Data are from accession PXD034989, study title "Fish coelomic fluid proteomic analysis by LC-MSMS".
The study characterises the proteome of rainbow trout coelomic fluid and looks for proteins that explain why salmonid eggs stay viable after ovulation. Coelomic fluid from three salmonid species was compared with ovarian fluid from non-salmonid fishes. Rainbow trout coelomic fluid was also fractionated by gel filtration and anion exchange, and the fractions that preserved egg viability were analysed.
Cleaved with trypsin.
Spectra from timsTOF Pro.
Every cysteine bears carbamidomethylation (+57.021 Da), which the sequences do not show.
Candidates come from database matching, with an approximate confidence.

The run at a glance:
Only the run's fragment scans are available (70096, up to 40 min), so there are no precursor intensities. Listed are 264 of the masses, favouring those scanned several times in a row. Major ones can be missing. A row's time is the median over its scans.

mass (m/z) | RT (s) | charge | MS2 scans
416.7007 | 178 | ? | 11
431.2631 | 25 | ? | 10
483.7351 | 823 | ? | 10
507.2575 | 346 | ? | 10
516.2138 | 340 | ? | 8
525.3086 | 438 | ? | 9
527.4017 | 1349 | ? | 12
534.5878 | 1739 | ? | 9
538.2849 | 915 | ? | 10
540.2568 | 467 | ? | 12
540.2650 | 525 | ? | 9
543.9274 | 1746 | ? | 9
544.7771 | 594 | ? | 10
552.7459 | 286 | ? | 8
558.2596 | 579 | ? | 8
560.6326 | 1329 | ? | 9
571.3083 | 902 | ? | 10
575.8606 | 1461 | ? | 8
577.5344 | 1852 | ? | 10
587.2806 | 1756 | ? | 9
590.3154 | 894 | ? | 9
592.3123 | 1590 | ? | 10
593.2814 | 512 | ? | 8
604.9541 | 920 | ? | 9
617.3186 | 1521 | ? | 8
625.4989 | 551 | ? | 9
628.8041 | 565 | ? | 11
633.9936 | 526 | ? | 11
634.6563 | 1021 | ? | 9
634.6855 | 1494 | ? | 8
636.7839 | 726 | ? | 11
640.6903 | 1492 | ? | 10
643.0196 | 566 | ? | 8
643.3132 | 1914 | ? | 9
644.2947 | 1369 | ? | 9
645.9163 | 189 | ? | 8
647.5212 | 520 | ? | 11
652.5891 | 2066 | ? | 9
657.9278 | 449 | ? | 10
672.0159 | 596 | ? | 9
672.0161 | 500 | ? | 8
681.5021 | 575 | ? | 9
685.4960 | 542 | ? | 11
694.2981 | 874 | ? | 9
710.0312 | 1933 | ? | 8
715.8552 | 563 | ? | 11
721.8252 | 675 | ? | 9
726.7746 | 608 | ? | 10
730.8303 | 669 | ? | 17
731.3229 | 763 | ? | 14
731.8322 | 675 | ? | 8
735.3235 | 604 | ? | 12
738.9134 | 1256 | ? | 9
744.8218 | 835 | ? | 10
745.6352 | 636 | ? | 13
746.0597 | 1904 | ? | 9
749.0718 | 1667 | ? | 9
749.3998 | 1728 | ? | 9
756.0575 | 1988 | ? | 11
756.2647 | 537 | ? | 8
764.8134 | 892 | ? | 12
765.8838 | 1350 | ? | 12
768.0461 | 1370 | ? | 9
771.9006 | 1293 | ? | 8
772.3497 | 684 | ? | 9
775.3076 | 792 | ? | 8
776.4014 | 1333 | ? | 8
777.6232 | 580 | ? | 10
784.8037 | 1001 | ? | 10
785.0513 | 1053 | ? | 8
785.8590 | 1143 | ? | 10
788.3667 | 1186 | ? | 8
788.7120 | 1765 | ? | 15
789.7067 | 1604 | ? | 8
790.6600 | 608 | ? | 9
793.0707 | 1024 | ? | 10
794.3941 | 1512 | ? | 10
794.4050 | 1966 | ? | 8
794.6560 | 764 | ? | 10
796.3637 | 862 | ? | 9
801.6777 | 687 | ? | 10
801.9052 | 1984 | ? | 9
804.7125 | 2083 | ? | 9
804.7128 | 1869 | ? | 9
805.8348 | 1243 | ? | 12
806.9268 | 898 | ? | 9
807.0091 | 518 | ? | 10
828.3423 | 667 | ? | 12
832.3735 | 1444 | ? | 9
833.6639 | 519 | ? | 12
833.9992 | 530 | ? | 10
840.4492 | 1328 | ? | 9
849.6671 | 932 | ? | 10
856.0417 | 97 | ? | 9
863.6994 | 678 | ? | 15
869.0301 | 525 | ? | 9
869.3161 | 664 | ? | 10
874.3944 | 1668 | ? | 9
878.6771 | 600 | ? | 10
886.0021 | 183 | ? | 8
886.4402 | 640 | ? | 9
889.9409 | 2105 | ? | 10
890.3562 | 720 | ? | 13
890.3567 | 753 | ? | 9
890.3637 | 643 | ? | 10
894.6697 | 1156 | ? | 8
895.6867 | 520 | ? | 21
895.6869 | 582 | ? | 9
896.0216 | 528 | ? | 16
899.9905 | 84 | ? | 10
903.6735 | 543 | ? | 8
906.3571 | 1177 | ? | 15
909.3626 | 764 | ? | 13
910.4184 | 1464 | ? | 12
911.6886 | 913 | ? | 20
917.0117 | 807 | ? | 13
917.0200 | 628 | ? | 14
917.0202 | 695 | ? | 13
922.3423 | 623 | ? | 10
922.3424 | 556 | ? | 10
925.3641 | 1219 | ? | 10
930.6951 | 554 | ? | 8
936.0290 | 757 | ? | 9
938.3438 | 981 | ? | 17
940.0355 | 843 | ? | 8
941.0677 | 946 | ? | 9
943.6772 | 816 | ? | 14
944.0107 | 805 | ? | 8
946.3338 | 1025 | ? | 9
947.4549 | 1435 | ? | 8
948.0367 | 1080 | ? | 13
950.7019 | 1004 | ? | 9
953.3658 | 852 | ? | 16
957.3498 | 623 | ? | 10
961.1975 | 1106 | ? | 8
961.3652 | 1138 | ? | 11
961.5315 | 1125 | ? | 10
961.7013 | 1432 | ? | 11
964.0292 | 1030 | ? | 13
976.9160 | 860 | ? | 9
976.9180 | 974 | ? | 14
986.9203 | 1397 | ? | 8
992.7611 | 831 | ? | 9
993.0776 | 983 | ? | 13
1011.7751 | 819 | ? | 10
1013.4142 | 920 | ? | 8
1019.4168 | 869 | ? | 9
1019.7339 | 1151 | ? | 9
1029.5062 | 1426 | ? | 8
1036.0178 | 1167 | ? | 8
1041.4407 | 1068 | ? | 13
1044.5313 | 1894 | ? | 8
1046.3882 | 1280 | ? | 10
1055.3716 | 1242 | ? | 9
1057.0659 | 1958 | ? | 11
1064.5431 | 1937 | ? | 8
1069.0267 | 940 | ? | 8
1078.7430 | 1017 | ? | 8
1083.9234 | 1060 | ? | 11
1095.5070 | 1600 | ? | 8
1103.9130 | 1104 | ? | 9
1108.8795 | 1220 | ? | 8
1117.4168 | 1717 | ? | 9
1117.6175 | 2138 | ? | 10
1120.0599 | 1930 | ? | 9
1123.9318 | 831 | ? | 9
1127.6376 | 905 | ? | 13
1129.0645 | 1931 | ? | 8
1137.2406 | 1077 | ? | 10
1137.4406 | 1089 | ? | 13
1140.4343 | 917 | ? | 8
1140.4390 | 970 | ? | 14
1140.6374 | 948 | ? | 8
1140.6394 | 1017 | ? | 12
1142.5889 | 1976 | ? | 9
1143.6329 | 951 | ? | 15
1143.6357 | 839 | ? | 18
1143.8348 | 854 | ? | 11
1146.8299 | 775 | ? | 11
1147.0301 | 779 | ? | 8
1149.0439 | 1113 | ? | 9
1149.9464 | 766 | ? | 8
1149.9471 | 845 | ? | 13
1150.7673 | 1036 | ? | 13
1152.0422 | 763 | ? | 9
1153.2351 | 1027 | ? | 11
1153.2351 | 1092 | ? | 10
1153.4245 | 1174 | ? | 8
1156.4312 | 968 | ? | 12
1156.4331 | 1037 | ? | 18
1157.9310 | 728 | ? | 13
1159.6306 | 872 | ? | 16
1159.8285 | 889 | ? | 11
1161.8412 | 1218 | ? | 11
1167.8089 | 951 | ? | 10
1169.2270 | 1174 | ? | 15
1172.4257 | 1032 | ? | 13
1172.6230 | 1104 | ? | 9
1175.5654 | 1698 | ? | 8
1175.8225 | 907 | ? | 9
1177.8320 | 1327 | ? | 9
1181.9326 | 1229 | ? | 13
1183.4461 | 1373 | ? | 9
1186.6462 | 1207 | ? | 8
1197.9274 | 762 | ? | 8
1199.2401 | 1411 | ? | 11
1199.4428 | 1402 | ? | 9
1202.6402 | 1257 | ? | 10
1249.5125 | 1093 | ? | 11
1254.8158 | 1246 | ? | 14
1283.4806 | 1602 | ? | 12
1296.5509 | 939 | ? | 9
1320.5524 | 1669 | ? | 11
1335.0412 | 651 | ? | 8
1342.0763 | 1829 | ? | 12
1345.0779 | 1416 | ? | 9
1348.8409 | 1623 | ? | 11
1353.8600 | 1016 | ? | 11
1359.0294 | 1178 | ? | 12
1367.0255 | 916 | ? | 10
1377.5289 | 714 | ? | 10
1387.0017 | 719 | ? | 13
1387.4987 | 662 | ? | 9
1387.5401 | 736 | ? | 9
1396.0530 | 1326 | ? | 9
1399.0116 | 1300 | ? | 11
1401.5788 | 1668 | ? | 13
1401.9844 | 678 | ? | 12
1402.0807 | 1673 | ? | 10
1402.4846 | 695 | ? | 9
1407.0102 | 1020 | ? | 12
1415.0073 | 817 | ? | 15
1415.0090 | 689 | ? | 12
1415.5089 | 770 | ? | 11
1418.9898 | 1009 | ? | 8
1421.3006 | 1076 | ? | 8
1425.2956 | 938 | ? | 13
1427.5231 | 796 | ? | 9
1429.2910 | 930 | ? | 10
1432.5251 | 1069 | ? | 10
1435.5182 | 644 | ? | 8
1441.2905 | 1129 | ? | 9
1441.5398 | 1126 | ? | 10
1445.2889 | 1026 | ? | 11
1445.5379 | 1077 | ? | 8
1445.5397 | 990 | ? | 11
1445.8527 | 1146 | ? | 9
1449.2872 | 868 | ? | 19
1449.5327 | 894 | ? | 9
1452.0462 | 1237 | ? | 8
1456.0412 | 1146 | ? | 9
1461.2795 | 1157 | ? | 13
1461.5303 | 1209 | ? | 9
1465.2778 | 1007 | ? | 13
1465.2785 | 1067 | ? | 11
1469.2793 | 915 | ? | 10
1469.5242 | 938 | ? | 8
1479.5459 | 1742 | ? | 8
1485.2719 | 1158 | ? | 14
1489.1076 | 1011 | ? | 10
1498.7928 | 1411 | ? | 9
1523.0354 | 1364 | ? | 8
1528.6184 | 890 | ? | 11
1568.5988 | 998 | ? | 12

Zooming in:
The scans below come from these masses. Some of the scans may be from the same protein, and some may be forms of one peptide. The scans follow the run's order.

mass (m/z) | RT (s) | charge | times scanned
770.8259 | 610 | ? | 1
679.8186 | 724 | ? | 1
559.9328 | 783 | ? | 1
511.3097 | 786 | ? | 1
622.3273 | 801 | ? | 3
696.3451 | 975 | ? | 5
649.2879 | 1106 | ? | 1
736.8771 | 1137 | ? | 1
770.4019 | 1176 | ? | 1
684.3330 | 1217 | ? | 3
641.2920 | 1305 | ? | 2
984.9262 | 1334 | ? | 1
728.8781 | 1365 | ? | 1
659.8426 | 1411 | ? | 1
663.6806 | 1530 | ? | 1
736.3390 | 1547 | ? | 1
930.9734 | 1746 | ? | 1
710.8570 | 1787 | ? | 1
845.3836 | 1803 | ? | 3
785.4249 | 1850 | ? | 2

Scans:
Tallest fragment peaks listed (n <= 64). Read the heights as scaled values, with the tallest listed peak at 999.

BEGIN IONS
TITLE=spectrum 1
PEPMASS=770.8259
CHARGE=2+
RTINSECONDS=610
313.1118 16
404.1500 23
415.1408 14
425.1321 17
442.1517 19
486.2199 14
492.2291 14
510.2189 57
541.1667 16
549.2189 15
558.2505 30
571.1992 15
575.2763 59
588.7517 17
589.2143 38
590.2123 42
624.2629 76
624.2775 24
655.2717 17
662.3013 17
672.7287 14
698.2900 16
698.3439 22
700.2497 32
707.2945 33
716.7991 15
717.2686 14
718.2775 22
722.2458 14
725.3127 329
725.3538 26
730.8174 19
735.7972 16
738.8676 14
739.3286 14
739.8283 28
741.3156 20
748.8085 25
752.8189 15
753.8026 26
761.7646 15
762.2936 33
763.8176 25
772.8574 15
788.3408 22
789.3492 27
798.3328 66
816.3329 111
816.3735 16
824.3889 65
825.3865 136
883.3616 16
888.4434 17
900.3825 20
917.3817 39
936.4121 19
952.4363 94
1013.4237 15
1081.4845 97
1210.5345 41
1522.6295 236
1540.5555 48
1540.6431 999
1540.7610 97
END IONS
Matches:
  GGSEEEQVTNTM(ox)DK (firm, 99%)
From: Transaldolase (A0A8C7R2N5, Oncorhynchus mykiss)
Fragment annotation:
- 313.1118: b4-18
- 442.1517: b5-18
- 486.2199: internal EEQV
- 510.2189: y4
- 571.1992: b6-18
- 589.2143: b6
- 624.2629: y5
- 700.2497: b7-17
- 707.2945: y6-18
- 717.2686: b7
- 725.3127: y6
- 788.3408: a8
- 798.3328: b8-18
- 816.3329: b8
- 824.3889: y7
- 888.4434: y8-64
- 917.3817: b9
- 952.4363: y8
- 1013.4237: b10-18
- 1081.4845: y9
- 1210.5345: y10
- 1540.6431: prec

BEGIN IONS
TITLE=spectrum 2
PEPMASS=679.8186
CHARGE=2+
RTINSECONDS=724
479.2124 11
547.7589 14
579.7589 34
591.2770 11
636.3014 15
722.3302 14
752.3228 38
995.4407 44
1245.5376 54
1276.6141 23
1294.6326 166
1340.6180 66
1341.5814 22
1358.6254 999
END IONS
Matches:
  LSYDKDEM(ox)VSR (good, 90%)
From: Transaldolase (A0A8C7R2N5, Oncorhynchus mykiss)
Fragment annotation:
- 479.2124: b4
- 547.7589: y9-64(2+)
- 579.7589: y9(2+)
- 722.3302: b6
- 752.3228: y6
- 995.4407: y8
- 1245.5376: y10
- 1358.6254: prec

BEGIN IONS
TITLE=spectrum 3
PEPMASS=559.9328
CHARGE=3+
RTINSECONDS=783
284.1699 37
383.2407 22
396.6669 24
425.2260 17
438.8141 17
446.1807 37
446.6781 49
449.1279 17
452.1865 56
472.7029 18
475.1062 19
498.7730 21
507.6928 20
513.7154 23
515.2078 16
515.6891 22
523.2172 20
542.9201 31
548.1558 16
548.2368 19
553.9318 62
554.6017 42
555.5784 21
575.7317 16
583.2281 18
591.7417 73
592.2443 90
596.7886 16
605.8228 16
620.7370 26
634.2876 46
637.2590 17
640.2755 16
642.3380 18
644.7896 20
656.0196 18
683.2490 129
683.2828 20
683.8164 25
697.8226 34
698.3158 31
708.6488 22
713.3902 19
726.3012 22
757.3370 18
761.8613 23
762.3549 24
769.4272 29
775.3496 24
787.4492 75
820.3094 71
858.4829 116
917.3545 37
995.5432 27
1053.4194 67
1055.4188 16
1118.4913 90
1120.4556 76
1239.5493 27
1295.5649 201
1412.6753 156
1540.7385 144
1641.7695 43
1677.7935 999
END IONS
Matches:
  HQADACHAYQIVHK (firm, 99%)
From: Legumain (A0A8C7T5V7, Oncorhynchus mykiss)
Fragment annotation:
- 284.1699: y2
- 383.2407: y3
- 446.1807: b8(2+)
- 452.1865: b4
- 523.2172: b5
- 553.9318: prec-18(3+)
- 583.2281: b10-17(2+)
- 591.7417: b10(2+)
- 592.2443: b10(2+) iso1
- 683.2490: b6
- 697.8226: b12(2+)
- 698.3158: y12-17(2+)
- 757.3370: b13-18(2+)
- 761.8613: y13-18(2+)
- 762.3549: y13-17(2+)
- 787.4492: y6
- 820.3094: b7
- 858.4829: y7
- 995.5432: y8
- 1295.5649: b11
- 1412.6753: y12
- 1540.7385: y13
- 1677.7935: prec

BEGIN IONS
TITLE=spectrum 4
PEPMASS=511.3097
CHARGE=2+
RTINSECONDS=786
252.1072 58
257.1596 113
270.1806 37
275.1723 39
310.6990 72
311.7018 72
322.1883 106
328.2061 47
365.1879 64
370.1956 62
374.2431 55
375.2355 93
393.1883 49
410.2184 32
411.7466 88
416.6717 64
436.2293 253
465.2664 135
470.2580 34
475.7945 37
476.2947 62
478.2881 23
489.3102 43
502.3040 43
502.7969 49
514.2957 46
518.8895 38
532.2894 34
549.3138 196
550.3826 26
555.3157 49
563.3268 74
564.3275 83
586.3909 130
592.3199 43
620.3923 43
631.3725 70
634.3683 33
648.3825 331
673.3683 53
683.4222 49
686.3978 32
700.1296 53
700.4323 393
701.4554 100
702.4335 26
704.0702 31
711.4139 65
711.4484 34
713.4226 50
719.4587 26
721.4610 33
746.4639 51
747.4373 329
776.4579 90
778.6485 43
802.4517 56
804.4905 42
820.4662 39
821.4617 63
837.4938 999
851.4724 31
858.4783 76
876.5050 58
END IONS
Matches:
  ALHNLVVQK (firm, 99%)
From: Multiple inositol polyphosphate phosphatase 1 (LOC110528965, A0A060W0P5, Oncorhynchus mykiss)
Fragment annotation:
- 252.1072: internal HN
- 257.1596: y2-18
- 275.1723: y2
- 322.1883: b3
- 374.2431: y3
- 436.2293: b4
- 475.7945: y8(2+)
- 502.3040: prec-18(2+)
- 502.7969: prec-17(2+)
- 532.2894: b5-17
- 549.3138: b5
- 586.3909: y5
- 620.3923: a6
- 648.3825: b6
- 683.4222: y6-17
- 700.4323: y6
- 719.4587: a7
- 747.4373: b7
- 820.4662: y7-17
- 837.4938: y7
- 858.4783: b8-17

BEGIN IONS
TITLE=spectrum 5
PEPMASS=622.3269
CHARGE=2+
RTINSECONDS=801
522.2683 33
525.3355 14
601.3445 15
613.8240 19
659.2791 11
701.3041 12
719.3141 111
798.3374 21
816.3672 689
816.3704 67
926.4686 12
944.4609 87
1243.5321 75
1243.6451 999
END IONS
Matches:
  SLVKPPSAECR (good, 90%)
From: Multiple inositol polyphosphate phosphatase 1 (LOC110528965, A0A060W0P5, Oncorhynchus mykiss)
Fragment annotation:
- 522.2683: y9(2+)
- 525.3355: b5
- 701.3041: y6-18
- 719.3141: y6
- 816.3672: y7
- 944.4609: y8
- 1243.6451: prec

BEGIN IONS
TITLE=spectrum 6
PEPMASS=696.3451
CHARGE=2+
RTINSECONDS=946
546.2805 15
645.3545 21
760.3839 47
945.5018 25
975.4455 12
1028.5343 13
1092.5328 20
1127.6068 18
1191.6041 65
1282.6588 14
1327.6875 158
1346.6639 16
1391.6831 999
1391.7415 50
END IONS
Matches:
  SSLMQAEVEELR (good, 90%)
From: Myosin-7B (GSONMT00019074001, A0A060XH29, Oncorhynchus mykiss)
Fragment annotation:
- 546.2805: y4
- 645.3545: y5
- 975.4455: b9
- 1391.6831: prec

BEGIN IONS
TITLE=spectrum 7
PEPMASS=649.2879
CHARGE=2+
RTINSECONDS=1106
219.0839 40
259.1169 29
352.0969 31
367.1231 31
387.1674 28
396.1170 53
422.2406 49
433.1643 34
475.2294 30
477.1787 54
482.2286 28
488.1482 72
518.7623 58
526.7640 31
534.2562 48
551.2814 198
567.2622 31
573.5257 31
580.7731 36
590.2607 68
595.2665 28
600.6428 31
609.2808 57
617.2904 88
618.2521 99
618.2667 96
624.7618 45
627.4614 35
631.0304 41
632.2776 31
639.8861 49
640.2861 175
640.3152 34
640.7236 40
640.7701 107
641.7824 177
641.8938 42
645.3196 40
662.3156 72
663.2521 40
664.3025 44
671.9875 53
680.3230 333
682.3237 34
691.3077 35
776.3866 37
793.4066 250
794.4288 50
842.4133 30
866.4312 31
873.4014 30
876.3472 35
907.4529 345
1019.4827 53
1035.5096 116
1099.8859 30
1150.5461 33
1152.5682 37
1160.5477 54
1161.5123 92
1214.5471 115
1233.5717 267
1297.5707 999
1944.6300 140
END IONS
Matches:
  M(ox)DQNLEEFQK (firm, 99%)
From: Apolipoprotein A-IV (LOC110520383, A0A8C7PIE9, Oncorhynchus mykiss)
Fragment annotation:
- 422.2406: y3
- 488.1482: b4-17
- 534.2562: y4-17
- 551.2814: y4
- 567.2622: y9-17(2+)
- 590.2607: a5
- 617.2904: prec-64(2+)
- 618.2521: b5
- 640.2861: prec-18(2+)
- 640.7701: prec-17(2+)
- 662.3156: y5-18
- 680.3230: y5
- 776.3866: y6-17
- 793.4066: y6
- 876.3472: b7
- 907.4529: y7
- 1035.5096: y8
- 1150.5461: y9
- 1297.5707: prec

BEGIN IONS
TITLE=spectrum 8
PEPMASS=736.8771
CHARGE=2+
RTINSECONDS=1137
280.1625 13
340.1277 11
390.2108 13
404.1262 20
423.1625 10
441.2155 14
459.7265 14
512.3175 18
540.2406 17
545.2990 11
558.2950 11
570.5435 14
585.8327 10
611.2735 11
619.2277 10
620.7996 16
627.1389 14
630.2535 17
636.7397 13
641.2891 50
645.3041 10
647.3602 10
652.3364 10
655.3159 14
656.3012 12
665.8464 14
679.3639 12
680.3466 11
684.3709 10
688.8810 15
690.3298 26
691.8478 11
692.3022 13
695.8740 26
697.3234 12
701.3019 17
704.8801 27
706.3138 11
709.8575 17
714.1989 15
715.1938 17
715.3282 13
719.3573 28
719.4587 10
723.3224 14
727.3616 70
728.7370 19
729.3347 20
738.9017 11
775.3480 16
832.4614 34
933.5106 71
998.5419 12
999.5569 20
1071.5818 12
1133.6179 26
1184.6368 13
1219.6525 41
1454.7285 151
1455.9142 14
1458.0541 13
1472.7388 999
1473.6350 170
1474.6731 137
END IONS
Matches:
  DHSTVTPM(ox)LTVQK (good, 90%)
From: Transaldolase (A0A8C7R2N5, Oncorhynchus mykiss)
Fragment annotation:
- 340.1277: b3
- 423.1625: b4-18
- 540.2406: b5
- 641.2891: b6
- 647.3602: y12-64(2+)
- 655.3159: b12-17(2+)
- 679.3639: y12(2+)
- 704.8801: prec-64(2+)
- 832.4614: y7
- 933.5106: y8
- 1133.6179: y10
- 1472.7388: prec

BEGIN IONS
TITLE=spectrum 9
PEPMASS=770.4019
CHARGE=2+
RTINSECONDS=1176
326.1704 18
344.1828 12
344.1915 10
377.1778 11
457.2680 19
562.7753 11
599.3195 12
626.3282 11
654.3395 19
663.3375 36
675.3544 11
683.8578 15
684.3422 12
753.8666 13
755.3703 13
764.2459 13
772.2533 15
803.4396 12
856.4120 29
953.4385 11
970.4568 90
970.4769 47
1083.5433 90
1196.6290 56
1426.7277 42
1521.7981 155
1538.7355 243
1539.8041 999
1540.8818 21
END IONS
Matches:
  LTEIINTEHENVK (firm, 99%)
From: Glycerol-3-phosphate dehydrogenase [NAD(+)] (LOC113119712, A0A6P6RIX3, Carassius auratus)
Fragment annotation:
- 326.1704: b3-18
- 344.1828: b3
- 457.2680: b4
- 626.3282: y5
- 654.3395: y11-18(2+)
- 663.3375: y11(2+)
- 755.3703: y6
- 856.4120: y7
- 953.4385: y8-17
- 970.4568: y8
- 1083.5433: y9
- 1196.6290: y10
- 1426.7277: y12
- 1539.8041: prec

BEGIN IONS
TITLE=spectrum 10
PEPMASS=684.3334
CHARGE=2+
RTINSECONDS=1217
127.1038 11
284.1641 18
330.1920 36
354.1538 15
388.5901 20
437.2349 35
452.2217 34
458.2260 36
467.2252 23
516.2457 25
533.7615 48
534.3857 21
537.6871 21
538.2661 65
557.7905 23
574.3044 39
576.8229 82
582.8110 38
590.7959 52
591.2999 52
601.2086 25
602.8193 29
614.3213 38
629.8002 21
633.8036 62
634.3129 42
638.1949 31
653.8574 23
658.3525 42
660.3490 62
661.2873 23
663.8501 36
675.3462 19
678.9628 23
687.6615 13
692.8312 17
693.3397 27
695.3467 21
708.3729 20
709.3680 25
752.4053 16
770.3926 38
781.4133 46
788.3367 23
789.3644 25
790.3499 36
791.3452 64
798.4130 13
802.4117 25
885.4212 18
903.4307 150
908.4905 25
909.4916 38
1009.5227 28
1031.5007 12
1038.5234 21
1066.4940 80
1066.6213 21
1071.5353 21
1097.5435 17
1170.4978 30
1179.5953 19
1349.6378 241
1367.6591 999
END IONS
Matches:
  TSLYIDHAEYR (firm, 99%)
From: CMP/dCMP-type deaminase domain-containing protein (A0A8K9V9G2, Oncorhynchus mykiss)
Fragment annotation:
- 284.1641: b3-18
- 452.2217: y7(2+)
- 467.2252: y3
- 533.7615: y8(2+)
- 538.2661: y4
- 633.8036: y10(2+)
- 675.3462: b6-18
- 693.3397: b6
- 790.3499: y6
- 885.4212: y7-18
- 903.4307: y7
- 1066.4940: y8
- 1179.5953: y9
- 1367.6591: prec

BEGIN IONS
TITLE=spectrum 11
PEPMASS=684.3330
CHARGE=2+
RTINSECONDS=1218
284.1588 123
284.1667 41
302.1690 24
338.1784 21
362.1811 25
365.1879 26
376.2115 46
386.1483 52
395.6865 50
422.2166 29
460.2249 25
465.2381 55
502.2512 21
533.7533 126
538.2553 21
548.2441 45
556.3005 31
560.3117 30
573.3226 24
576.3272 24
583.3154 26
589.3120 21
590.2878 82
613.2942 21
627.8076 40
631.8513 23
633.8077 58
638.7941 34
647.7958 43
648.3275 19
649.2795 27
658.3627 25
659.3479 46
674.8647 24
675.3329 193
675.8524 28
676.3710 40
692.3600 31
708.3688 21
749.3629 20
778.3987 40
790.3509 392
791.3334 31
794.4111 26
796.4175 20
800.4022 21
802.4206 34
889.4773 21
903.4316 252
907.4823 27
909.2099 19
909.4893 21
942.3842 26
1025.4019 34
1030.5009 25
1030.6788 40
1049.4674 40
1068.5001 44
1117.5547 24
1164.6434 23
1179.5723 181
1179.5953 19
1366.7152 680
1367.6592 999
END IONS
The same precursor as scan 10 and at about the same time. Shared peaks include scan 10's y4, y6, y7, y8(2+), y9 and y10(2+).
Matches:
  TSLYIDHAEYR (firm, 99%)
From: CMP/dCMP-type deaminase domain-containing protein (A0A8K9V9G2, Oncorhynchus mykiss)
Fragment annotation:
- 284.1588: b3-18
- 302.1690: b3
- 338.1784: y2
- 465.2381: b4
- 533.7533: y8(2+)
- 538.2553: y4
- 560.3117: b5-18
- 590.2878: y9(2+)
- 633.8077: y10(2+)
- 675.3329: y5
- 790.3509: y6
- 903.4316: y7
- 1030.5009: b9
- 1049.4674: y8-17
- 1179.5723: y9
- 1367.6592: prec

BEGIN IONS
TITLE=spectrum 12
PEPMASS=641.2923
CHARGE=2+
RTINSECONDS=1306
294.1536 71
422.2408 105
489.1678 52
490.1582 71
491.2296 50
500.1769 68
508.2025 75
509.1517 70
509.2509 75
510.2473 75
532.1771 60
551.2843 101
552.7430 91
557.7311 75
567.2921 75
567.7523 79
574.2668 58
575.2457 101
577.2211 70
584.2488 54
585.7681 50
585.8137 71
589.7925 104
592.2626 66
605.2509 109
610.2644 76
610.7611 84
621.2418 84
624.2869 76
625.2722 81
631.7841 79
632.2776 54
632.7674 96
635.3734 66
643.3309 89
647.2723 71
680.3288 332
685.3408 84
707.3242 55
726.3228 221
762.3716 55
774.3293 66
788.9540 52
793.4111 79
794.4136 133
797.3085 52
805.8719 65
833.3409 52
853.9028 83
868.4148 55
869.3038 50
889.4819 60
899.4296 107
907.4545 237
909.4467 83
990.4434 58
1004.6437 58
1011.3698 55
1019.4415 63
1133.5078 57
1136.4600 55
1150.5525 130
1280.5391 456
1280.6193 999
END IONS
Compared with scan 7, the neutral mass is about 15.99 Da lighter. Recurring here: scan 7's y3, y4, y5, y6 and y7.
Matches:
  MDQNLEEFQK (firm, 99%)
From: Apolipoprotein A-IV (LOC110520383, A0A8C7PIE9, Oncorhynchus mykiss)
Fragment annotation:
- 422.2408: y3
- 509.2509: y8-18(2+)
- 551.2843: y4
- 584.2488: b5-18
- 680.3288: y5
- 793.4111: y6
- 907.4545: y7
- 1133.5078: y9-17

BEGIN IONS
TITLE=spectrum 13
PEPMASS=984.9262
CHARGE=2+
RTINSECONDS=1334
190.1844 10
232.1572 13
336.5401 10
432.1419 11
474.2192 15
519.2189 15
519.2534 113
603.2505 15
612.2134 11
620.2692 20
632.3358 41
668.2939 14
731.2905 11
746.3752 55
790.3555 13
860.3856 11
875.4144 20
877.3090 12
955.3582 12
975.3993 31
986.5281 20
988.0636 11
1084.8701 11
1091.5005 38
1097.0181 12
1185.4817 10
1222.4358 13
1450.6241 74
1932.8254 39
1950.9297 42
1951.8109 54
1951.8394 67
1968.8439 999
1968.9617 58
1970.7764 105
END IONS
Matches:
  ENFQTEEDTENIGETGR (good, 90%)
From: Uncharacterized protein (LOC110528322, A0A8K9VCA4, Oncorhynchus mykiss)
Fragment annotation:
- 519.2189: b4
- 519.2534: y5
- 603.2505: b5-17
- 620.2692: b5
- 632.3358: y6
- 731.2905: b6-18
- 746.3752: y7
- 875.4144: y8
- 1091.5005: y10
- 1968.8439: prec

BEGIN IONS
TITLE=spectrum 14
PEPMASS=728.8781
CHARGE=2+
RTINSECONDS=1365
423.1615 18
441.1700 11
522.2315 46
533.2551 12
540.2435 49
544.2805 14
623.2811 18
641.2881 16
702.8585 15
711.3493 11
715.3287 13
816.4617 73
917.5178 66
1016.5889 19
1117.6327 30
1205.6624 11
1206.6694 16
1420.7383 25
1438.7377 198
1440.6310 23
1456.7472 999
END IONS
Compared with scan 8, this peptide measures about 16.00 Da lighter. Recurring here: that scan's b5 and b6. Moved by the same mass: scan 8's y7 to 816.4617, y8 to 917.5178, y10 to 1117.6327.
Matches:
  DHSTVTPMLTVQK (good, 90%)
From: Transaldolase (A0A8C7R2N5, Oncorhynchus mykiss)
Fragment annotation:
- 423.1615: b4-18
- 441.1700: b4
- 522.2315: b5-18
- 533.2551: b10-18(2+)
- 540.2435: b5
- 623.2811: b6-18
- 641.2881: b6
- 816.4617: y7
- 917.5178: y8
- 1016.5889: y9
- 1117.6327: y10
- 1456.7472: prec

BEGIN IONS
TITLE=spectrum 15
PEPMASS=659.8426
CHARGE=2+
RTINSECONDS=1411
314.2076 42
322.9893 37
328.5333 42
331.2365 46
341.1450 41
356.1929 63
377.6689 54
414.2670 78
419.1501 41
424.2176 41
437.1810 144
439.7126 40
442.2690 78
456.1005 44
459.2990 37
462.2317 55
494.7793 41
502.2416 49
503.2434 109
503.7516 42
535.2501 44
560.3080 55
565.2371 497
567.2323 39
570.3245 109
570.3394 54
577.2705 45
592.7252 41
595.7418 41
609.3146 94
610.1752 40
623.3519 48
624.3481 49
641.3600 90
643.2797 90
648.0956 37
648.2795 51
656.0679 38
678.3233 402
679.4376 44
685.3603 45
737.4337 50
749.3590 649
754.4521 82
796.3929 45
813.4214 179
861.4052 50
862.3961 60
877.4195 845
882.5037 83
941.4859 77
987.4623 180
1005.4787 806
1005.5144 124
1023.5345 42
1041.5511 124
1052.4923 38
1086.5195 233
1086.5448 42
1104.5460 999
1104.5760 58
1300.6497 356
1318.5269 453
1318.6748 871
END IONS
Matches:
  TIVQQALQDM(ox)R (firm, 99%)
From: Apolipoprotein B (apoba, A0A8C7U722, Oncorhynchus mykiss)
Fragment annotation:
- 314.2076: b3
- 356.1929: internal VQQ
- 437.1810: y3
- 442.2690: b4
- 503.2434: y8(2+)
- 565.2371: y4
- 570.3245: b5
- 609.3146: y10(2+)
- 623.3519: b6-18
- 641.3600: b6
- 678.3233: y5
- 685.3603: y6-64
- 749.3590: y6
- 754.4521: b7
- 813.4214: y7-64
- 877.4195: y7
- 882.5037: b8
- 941.4859: y8-64
- 987.4623: y8-18
- 1005.4787: y8
- 1086.5448: y9-18
- 1104.5460: y9
- 1318.6748: prec

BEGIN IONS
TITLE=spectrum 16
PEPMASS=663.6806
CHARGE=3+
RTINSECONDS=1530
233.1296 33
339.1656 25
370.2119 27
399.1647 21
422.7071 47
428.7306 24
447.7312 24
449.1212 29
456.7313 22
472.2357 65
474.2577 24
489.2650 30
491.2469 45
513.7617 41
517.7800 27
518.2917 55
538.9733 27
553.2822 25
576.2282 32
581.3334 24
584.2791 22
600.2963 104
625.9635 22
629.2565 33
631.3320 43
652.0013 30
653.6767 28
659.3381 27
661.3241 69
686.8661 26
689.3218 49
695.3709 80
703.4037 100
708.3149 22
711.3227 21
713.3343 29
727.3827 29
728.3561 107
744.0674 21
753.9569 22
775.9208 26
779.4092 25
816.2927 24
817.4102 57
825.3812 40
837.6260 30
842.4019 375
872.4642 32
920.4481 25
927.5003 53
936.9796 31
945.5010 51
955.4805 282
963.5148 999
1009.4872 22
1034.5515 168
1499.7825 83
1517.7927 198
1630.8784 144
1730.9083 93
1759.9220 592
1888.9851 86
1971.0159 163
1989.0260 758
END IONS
Matches:
  TQELQQNLAPYGEELKK (firm, 99%)
From: Apolipoprotein A-IV (LOC110520383, A0A8C7PIE9, Oncorhynchus mykiss)
Fragment annotation:
- 472.2357: b4
- 517.7800: y9(2+)
- 576.2282: internal PYGEE
- 600.2963: b5
- 686.8661: y12-17(2+)
- 695.3709: y12(2+)
- 703.4037: y6
- 711.3227: b6-17
- 728.3561: b6
- 825.3812: b7-17
- 842.4019: b7
- 945.5010: y8-18
- 955.4805: b8
- 963.5148: y8
- 1009.4872: b9-17
- 1034.5515: y9
- 1499.7825: y13-18
- 1517.7927: y13
- 1630.8784: y14
- 1759.9220: y15
- 1989.0260: prec

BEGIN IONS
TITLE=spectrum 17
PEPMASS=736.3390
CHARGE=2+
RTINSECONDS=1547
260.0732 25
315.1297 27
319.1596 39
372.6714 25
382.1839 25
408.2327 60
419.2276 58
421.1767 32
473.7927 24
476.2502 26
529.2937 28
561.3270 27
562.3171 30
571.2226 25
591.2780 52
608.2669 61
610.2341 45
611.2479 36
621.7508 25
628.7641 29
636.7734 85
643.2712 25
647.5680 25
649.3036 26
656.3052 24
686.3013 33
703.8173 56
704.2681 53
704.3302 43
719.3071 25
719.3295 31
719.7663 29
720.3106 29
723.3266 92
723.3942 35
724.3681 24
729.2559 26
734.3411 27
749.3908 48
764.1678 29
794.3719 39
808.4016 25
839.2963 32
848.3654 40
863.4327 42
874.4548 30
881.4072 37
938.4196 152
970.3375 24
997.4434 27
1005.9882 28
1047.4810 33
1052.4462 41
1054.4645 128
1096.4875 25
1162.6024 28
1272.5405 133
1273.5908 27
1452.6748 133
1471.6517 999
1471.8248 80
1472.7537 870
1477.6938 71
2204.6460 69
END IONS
Matches:
  IFDSAGSALGCAM(ox)R (good, 90%)
From: Si:dkey-256h2.1 (si:dkey-256h2.1, A0A8C7PHK8, Oncorhynchus mykiss)
Fragment annotation:
- 591.2780: b6
- 610.2341: y5
- 723.3266: y6
- 794.3719: y7
- 881.4072: y8
- 938.4196: y9
- 1096.4875: y11

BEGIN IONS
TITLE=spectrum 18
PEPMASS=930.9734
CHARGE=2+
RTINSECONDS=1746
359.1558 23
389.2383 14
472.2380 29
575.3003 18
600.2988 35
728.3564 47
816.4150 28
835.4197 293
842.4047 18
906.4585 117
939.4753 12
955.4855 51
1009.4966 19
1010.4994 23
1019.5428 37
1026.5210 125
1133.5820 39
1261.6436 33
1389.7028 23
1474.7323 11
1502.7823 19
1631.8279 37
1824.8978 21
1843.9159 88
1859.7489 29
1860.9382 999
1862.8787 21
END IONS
Against scan 16, this peptide measures about 128.09 Da lighter. Shared peaks include that scan's b4, b5, b6, b7 and b8. Moved by the same mass: scan 16's y8 to 835.4197 (y7 here), y9 to 906.4585 (y8 here), y13 to 1389.7028 (y12 here), y14 to 1502.7823 (y13 here), y15 to 1631.8279 (y14 here).
Matches:
  TQELQQNLAPYGEELK (firm, 99%)
From: Apolipoprotein A-IV (LOC110520383, A0A8C7PIE9, Oncorhynchus mykiss)
Fragment annotation:
- 359.1558: b3
- 389.2383: y3
- 472.2380: b4
- 575.3003: y5
- 600.2988: b5
- 728.3564: b6
- 816.4150: y14(2+)
- 835.4197: y7
- 842.4047: b7
- 906.4585: y8
- 955.4855: b8
- 1009.4966: b9-17
- 1010.4994: b9-17 iso1
- 1019.5428: y9
- 1026.5210: b9
- 1133.5820: y10
- 1261.6436: y11
- 1389.7028: y12
- 1502.7823: y13
- 1631.8279: y14
- 1860.9382: prec

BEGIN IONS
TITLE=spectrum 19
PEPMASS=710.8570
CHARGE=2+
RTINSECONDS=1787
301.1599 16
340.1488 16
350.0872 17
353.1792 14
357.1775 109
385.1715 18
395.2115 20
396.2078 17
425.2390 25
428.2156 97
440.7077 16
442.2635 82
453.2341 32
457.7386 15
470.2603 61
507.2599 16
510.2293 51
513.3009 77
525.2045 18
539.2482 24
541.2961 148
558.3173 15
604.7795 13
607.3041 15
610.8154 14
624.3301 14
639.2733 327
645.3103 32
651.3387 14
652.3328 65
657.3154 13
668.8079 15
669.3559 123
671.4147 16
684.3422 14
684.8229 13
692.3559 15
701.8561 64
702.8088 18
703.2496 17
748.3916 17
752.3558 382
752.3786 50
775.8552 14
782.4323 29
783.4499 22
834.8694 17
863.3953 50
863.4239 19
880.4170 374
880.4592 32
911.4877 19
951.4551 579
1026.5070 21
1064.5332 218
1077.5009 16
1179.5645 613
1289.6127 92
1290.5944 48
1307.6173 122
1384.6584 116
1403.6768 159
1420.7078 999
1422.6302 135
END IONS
Matches:
  LQDLAQIEDYGR (firm, 99%)
From: Dipeptidyl-peptidase 7 (A0A8C7QI10, Oncorhynchus mykiss)
Fragment annotation:
- 340.1488: b3-17
- 357.1775: b3
- 428.2156: internal QDLA
- 440.7077: y7(2+)
- 442.2635: a4
- 453.2341: b4-17
- 470.2603: b4
- 510.2293: y4
- 513.3009: a5
- 541.2961: b5
- 639.2733: y5
- 645.3103: y11-18(2+)
- 651.3387: b6-18
- 652.3328: b6-17
- 669.3559: b6
- 701.8561: prec-18(2+)
- 752.3558: y6
- 782.4323: b7
- 863.3953: y7-17
- 880.4170: y7
- 911.4877: b8
- 951.4551: y8
- 1026.5070: b9
- 1064.5332: y9
- 1179.5645: y10
- 1289.6127: y11-18
- 1290.5944: y11-17
- 1307.6173: y11
- 1420.7078: prec

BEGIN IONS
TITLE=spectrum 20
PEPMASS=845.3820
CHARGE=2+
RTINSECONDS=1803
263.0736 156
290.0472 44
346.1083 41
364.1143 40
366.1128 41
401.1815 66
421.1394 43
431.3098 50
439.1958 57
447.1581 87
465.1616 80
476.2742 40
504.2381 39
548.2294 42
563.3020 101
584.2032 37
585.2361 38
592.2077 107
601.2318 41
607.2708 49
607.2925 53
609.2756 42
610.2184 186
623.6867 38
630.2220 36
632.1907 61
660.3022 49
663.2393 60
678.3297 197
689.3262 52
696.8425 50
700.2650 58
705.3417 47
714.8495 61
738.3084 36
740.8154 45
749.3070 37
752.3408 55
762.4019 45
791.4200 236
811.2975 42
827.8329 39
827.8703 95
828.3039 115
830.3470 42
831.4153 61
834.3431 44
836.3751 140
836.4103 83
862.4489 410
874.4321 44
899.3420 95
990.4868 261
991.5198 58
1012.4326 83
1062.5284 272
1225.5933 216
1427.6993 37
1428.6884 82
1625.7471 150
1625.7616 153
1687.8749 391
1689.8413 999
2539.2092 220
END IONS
Matches:
  DM(ox)TTYAEALDSDTLK (firm, 99%)
From: Apolipoprotein A-IV (LOC110520383, A0A8C7PIE9, Oncorhynchus mykiss)
Fragment annotation:
- 263.0736: b2
- 346.1083: b3-18
- 364.1143: b3
- 447.1581: b4-18
- 465.1616: b4
- 476.2742: y4
- 563.3020: y5
- 610.2184: b5-18
- 678.3297: y6
- 705.3417: y13-18(2+)
- 791.4200: y7
- 828.3039: b7
- 836.3751: prec-18(2+)
- 862.4489: y8
- 899.3420: b8
- 1012.4326: b9
- 1062.5284: y10
- 1225.5933: y11
- 1427.6993: y13

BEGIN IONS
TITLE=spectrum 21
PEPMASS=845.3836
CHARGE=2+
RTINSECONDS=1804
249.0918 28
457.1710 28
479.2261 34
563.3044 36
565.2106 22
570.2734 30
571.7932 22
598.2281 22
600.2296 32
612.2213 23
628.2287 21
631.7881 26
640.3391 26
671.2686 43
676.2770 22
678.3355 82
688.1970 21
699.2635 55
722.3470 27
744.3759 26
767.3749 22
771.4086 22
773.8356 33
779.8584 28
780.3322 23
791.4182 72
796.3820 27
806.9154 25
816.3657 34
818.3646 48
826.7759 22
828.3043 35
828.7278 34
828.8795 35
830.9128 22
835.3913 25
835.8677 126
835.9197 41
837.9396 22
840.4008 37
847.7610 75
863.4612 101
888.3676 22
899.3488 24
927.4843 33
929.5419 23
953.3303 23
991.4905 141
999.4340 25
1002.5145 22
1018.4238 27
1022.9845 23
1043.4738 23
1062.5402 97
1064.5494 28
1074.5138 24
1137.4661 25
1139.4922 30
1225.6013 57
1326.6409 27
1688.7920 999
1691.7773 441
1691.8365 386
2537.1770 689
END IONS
Same precursor as scan 20 and at about the same time. Shared peaks include that scan's b7, b8, y5, y6, y7, y10 and y11.
Matches:
  DM(ox)TTYAEALDSDTLK (good, 90%)
From: Apolipoprotein A-IV (LOC110520383, A0A8C7PIE9, Oncorhynchus mykiss)
Fragment annotation:
- 563.3044: y5
- 628.2287: b5
- 671.2686: a6
- 678.3355: y6
- 699.2635: b6
- 791.4182: y7
- 828.3043: b7
- 899.3488: b8
- 991.4905: y9
- 1062.5402: y10
- 1225.6013: y11
- 1326.6409: y12

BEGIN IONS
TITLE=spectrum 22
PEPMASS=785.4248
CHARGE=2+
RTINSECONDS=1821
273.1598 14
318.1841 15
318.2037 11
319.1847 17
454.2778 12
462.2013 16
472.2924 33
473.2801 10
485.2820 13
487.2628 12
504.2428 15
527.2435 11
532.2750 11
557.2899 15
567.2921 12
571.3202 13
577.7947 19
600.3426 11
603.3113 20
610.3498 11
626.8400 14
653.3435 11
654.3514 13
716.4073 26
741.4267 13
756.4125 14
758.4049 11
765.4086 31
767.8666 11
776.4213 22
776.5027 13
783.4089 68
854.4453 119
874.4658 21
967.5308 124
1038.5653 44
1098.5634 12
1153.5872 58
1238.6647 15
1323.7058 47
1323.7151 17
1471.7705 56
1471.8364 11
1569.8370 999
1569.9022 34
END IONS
Matches:
  VFAVDALASSHPLSR (firm, 99%)
From: Aminopeptidase (LOC110526878, A0A8K9XPI0, Oncorhynchus mykiss)
Fragment annotation:
- 318.1841: b3
- 454.2778: y4-18
- 472.2924: y4
- 532.2750: b5
- 603.3113: b6
- 626.8400: y12(2+)
- 653.3435: y13-18(2+)
- 716.4073: b7
- 765.4086: y7-18
- 776.4213: prec-18(2+)
- 783.4089: y7
- 854.4453: y8
- 874.4658: b9
- 967.5308: y9
- 1038.5653: y10
- 1098.5634: b11
- 1153.5872: y11
- 1323.7058: y13
- 1569.8370: prec

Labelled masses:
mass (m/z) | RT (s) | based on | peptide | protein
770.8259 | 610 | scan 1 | GGSEEEQVTNTM(ox)DK | Transaldolase (A0A8C7R2N5)
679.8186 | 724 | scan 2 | LSYDKDEM(ox)VSR | Transaldolase (A0A8C7R2N5)
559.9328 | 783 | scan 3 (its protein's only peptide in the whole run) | HQADACHAYQIVHK | Legumain (A0A8C7T5V7) (rests on one peptide)
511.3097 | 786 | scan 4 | ALHNLVVQK | Multiple inositol polyphosphate phosphatase 1 (A0A060W0P5)
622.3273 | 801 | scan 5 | SLVKPPSAECR | Multiple inositol polyphosphate phosphatase 1 (A0A060W0P5)
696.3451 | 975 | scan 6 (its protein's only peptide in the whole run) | SSLMQAEVEELR | Myosin-7B (A0A060XH29) (rests on one peptide)
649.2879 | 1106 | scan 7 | M(ox)DQNLEEFQK | Apolipoprotein A-IV (A0A8C7PIE9)
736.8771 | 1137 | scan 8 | DHSTVTPM(ox)LTVQK | Transaldolase (A0A8C7R2N5)
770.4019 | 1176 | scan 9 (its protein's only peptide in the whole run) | LTEIINTEHENVK | Glycerol-3-phosphate dehydrogenase [NAD(+)] (A0A6P6RIX3) (rests on one peptide)
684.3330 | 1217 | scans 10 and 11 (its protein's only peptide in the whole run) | TSLYIDHAEYR | CMP/dCMP-type deaminase domain-containing protein (A0A8K9V9G2) (rests on one peptide)
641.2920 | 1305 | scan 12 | MDQNLEEFQK | Apolipoprotein A-IV (A0A8C7PIE9)
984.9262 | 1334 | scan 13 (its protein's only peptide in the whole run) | ENFQTEEDTENIGETGR | Uncharacterized protein (A0A8K9VCA4) (rests on one peptide)
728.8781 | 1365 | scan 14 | DHSTVTPMLTVQK | Transaldolase (A0A8C7R2N5)
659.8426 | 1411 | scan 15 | TIVQQALQDM(ox)R | apoba
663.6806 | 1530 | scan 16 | TQELQQNLAPYGEELKK | Apolipoprotein A-IV (A0A8C7PIE9)
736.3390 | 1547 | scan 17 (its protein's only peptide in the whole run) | IFDSAGSALGCAM(ox)R | si:dkey-256h2.1 (rests on one peptide)
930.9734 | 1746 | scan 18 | TQELQQNLAPYGEELK | Apolipoprotein A-IV (A0A8C7PIE9)
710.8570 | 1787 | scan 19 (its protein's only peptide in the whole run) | LQDLAQIEDYGR | Dipeptidyl-peptidase 7 (A0A8C7QI10) (rests on one peptide)
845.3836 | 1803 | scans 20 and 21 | DM(ox)TTYAEALDSDTLK | Apolipoprotein A-IV (A0A8C7PIE9)
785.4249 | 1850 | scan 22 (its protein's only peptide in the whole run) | VFAVDALASSHPLSR | Aminopeptidase (A0A8K9XPI0) (rests on one peptide)

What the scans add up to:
- Scans 1, 2, 8 and 14: 3 peptides of Transaldolase (A0A8C7R2N5, Oncorhynchus mykiss). These scans cover residues 166-179, 204-214 and 359-371 of its 430 residues.
- Scans 4 and 5: 2 peptides of Multiple inositol polyphosphate phosphatase 1 (LOC110528965, A0A060W0P5, Oncorhynchus mykiss). These scans cover residues 64-74 and 99-107 of its 461 residues.
- Scans 7, 12, 16, 18, 20 and 21: 4 peptides of Apolipoprotein A-IV (LOC110520383, A0A8C7PIE9, Oncorhynchus mykiss). These scans cover residues 139-153, 189-198 and 215-231 of its 255 residues.